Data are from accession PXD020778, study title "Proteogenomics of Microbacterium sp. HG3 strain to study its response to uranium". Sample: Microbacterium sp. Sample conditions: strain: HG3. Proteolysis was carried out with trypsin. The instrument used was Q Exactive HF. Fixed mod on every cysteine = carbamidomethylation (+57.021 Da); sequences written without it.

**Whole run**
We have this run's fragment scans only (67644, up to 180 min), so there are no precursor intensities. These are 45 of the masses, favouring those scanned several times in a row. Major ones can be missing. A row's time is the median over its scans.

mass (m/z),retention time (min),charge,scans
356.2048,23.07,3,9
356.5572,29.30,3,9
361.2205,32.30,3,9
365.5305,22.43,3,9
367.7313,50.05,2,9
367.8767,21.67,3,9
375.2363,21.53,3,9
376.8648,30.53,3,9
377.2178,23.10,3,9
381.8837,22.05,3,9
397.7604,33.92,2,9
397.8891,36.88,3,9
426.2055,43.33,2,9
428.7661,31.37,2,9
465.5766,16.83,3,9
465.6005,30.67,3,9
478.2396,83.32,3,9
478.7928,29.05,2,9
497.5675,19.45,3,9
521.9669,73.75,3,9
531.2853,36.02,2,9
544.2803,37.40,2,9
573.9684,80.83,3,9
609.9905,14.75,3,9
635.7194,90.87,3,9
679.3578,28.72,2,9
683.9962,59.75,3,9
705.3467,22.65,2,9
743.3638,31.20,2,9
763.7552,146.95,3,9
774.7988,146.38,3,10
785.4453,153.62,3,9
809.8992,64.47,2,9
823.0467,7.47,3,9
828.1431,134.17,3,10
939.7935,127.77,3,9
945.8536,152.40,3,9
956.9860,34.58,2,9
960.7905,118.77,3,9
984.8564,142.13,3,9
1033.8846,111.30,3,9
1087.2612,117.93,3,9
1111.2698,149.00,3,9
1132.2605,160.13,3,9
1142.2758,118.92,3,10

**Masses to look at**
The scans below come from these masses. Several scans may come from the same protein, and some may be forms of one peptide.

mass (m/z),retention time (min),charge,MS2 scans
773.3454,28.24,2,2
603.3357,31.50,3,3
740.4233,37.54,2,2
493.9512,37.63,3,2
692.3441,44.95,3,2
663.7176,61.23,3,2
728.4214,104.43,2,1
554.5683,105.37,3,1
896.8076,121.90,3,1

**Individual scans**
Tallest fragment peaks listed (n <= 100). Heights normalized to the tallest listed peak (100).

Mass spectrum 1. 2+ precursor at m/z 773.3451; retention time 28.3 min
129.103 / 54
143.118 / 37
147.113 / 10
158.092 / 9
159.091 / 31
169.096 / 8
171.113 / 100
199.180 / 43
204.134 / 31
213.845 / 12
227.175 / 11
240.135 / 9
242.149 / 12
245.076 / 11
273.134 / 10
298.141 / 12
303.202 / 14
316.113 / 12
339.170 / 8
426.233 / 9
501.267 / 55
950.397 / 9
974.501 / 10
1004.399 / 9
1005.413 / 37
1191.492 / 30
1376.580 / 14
Suggested sequence: VAANWDDDGTPAEKG [90%]
Ions assigned:
143.118  a2+
159.091  imm(W)
169.096  int. PA
171.113  b2+
204.134  y2+
242.149  b3+
298.141  int. PAE
339.170  b4-NH3+
426.233  int. PAEK
501.267  y5+
1004.399  y10+

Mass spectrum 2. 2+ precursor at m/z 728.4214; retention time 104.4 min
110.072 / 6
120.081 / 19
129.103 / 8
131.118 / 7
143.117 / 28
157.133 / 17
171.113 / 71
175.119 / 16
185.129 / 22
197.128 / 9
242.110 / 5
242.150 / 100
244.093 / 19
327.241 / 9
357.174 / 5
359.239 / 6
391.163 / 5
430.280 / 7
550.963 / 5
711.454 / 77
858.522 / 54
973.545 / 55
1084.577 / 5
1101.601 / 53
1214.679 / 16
Suggested sequence: GLALQDFPALAALR [99%]
Ions assigned:
120.081  imm(F)
143.117  a2+
157.133  int. LA-CO
171.113  b2+
175.119  y1+
185.129  int. LA
242.150  b3+
244.093  int. QD
359.239  y3+
391.163  int. QDF
430.280  y4+
711.454  y7+
858.522  y8+
973.545  y9+
1084.577  y10-NH3+
1101.601  y10+
1214.679  y11+

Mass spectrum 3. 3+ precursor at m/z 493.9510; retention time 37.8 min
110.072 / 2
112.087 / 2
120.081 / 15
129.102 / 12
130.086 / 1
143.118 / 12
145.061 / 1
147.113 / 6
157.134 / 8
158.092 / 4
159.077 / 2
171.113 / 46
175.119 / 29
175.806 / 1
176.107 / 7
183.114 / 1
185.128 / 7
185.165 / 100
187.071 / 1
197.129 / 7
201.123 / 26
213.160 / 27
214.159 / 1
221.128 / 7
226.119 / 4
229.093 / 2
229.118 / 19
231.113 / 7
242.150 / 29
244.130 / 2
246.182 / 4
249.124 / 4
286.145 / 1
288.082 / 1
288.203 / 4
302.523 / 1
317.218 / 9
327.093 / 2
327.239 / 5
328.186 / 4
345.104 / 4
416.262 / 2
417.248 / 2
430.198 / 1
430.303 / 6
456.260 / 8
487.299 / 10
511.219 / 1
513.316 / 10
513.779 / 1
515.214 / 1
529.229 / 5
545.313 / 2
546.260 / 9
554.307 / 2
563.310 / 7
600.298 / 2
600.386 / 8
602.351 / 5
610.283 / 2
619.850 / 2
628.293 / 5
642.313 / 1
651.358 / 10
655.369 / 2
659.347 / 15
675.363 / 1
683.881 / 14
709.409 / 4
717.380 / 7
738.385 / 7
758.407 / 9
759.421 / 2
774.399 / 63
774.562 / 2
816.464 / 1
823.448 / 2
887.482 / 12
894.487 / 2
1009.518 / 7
Suggested sequence: IGALVDANGRPQLR [99%]
Ions assigned:
112.087  imm(R-NH3)
143.118  a2+
158.092  y1-NH3+
171.113  b2+
175.119  y1+
242.150  b3+
288.203  y2+
328.186  int. LVD
416.262  y3+
456.260  y8++
513.316  y4+
513.779  y9++
554.307  y10-H2O++
563.310  y10++
619.850  y11++
655.369  y12++
675.363  y13-NH3++
683.881  y13++
709.409  y6-NH3+
823.448  y7-NH3+
894.487  y8-NH3+
1009.518  y9-NH3+

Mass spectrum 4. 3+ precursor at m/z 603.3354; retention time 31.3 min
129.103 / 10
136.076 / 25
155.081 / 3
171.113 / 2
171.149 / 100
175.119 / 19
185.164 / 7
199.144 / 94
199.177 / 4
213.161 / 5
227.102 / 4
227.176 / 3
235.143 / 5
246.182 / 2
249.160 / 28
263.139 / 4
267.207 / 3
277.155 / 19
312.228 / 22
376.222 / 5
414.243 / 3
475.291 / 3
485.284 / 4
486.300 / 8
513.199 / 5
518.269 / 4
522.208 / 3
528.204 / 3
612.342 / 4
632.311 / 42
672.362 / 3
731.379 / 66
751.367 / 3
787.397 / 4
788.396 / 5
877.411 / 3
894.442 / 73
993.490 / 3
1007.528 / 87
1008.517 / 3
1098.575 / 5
Suggested sequence: unassigned

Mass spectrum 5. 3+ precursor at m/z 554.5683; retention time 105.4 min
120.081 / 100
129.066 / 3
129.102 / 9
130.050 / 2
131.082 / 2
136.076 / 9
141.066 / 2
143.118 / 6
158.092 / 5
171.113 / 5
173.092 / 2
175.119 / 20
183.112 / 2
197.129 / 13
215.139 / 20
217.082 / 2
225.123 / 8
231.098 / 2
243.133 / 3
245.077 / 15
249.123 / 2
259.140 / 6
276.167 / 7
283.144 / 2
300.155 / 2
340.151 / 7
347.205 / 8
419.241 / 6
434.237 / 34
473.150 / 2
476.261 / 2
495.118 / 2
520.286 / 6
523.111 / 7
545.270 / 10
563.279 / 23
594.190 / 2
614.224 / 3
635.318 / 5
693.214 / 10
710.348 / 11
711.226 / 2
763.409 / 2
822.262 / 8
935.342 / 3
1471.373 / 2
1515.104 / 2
Suggested sequence: unidentified

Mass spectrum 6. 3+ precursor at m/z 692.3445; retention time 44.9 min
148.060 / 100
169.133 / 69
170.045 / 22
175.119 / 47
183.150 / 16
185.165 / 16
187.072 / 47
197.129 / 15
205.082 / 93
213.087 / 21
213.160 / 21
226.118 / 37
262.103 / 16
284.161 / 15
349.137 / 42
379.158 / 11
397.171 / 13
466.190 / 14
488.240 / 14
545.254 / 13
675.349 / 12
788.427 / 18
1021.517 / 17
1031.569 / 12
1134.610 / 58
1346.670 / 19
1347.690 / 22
Suggested sequence: LPQYRPHEIPDPSPVSGGE [90%]
Ions assigned:
148.060  y1+
169.133  int. PV-CO
183.150  a2+
187.072  y2-H2O+
197.129  int. PV
205.082  y2+
213.087  int. PD
226.118  int. PQ
262.103  y3+
284.161  int. SPV
349.137  y4+
397.171  int. PDPS
545.254  y6+
1021.517  b8+
1134.610  b9+
1346.670  b11+

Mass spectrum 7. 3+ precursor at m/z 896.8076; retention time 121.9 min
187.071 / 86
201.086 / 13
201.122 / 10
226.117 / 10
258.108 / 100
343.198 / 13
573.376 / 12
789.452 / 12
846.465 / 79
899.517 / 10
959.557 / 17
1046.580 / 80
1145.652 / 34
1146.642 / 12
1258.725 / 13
Suggested sequence: GEALSTLDVWDDKLVSLGSEIITAR [90%]
Ions assigned:
187.071  b2+
201.086  int. EA
201.122  int. LS
258.108  b3+
343.198  y6-NH3++
573.376  y5+
789.452  y7+
846.465  y8+
959.557  y9+
1046.580  y10+
1145.652  y11+
1258.725  y12+

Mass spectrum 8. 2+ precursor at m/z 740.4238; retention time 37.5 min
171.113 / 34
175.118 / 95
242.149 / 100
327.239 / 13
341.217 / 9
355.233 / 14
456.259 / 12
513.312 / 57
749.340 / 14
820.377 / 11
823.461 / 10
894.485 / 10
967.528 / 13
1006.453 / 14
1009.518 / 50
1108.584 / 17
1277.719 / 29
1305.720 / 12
Same neutral mass as scan 3, at another charge and at about the same time. Shared peaks include that scan's b2+, b3+, y1+, y4+ and y8++.
Suggested sequence: IGALVDANGRPQLR [90%]
Ions assigned:
171.113  b2+
175.118  y1+
242.149  b3+
327.239  a4+
341.217  int. GALV
355.233  b4+
456.259  y8++
513.312  y4+
894.485  y8-NH3+
967.528  b10+
1009.518  y9-NH3+
1108.584  y10-NH3+
1305.720  b13+

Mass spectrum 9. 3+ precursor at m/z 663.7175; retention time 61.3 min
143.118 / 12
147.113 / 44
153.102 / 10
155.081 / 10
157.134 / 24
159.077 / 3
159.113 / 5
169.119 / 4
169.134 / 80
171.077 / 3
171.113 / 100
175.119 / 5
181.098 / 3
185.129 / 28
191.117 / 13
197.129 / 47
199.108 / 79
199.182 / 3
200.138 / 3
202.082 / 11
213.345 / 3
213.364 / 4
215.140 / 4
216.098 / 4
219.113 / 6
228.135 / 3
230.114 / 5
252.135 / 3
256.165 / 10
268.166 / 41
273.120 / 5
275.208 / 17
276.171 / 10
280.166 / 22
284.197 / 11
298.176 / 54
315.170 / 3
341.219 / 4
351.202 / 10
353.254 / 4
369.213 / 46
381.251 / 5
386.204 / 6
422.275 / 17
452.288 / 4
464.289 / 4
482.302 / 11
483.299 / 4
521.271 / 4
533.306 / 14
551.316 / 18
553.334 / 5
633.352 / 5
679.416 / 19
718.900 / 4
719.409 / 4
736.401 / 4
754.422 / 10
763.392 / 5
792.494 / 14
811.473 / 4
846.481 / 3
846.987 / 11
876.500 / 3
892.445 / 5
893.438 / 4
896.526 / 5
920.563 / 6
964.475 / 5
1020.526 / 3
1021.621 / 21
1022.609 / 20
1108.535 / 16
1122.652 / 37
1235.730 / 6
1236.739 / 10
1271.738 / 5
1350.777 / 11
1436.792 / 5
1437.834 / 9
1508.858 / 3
Suggested sequence: TPVALASNLTTQLKEFKK [99%]
Ions assigned:
147.113  y1+
157.134  int. AL-CO
159.077  int. AS
169.134  int. PV-CO
171.113  a2+
181.098  b2-H2O+
185.129  int. AL
197.129  int. PV
199.108  b2+
200.138  int. NL-CO
202.082  int. SN
215.140  int. LT
228.135  int. NL
230.114  int. TQ
256.165  int. ALA
268.166  int. PVA
273.120  int. ASN
275.208  y2+
276.171  int. FK
280.166  b3-H2O+
284.197  int. VAL
298.176  b3+
341.219  a4+
351.202  b4-H2O+
369.213  b4+
381.251  int. PVAL
386.204  int. LASN
422.275  y3+
452.288  int. PVALA
464.289  b5-H2O+
482.302  b5+
533.306  y4-H2O+
551.316  y4+
553.334  b6+
679.416  y5+
718.900  y12++
736.401  b8-H2O+
754.422  b8+
792.494  y6+
846.481  y15++
920.563  y7+
1021.621  y8+
1122.652  y9+
1235.730  y10+
1436.792  y12+

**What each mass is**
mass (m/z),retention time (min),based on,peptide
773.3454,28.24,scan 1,VAANWDDDGTPAEKG
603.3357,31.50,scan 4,unknown
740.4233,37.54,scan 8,IGALVDANGRPQLR
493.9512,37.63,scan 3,IGALVDANGRPQLR
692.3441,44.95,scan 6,LPQYRPHEIPDPSPVSGGE
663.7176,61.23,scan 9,TPVALASNLTTQLKEFKK
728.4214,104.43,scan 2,GLALQDFPALAALR
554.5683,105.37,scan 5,unknown
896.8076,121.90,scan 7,GEALSTLDVWDDKLVSLGSEIITAR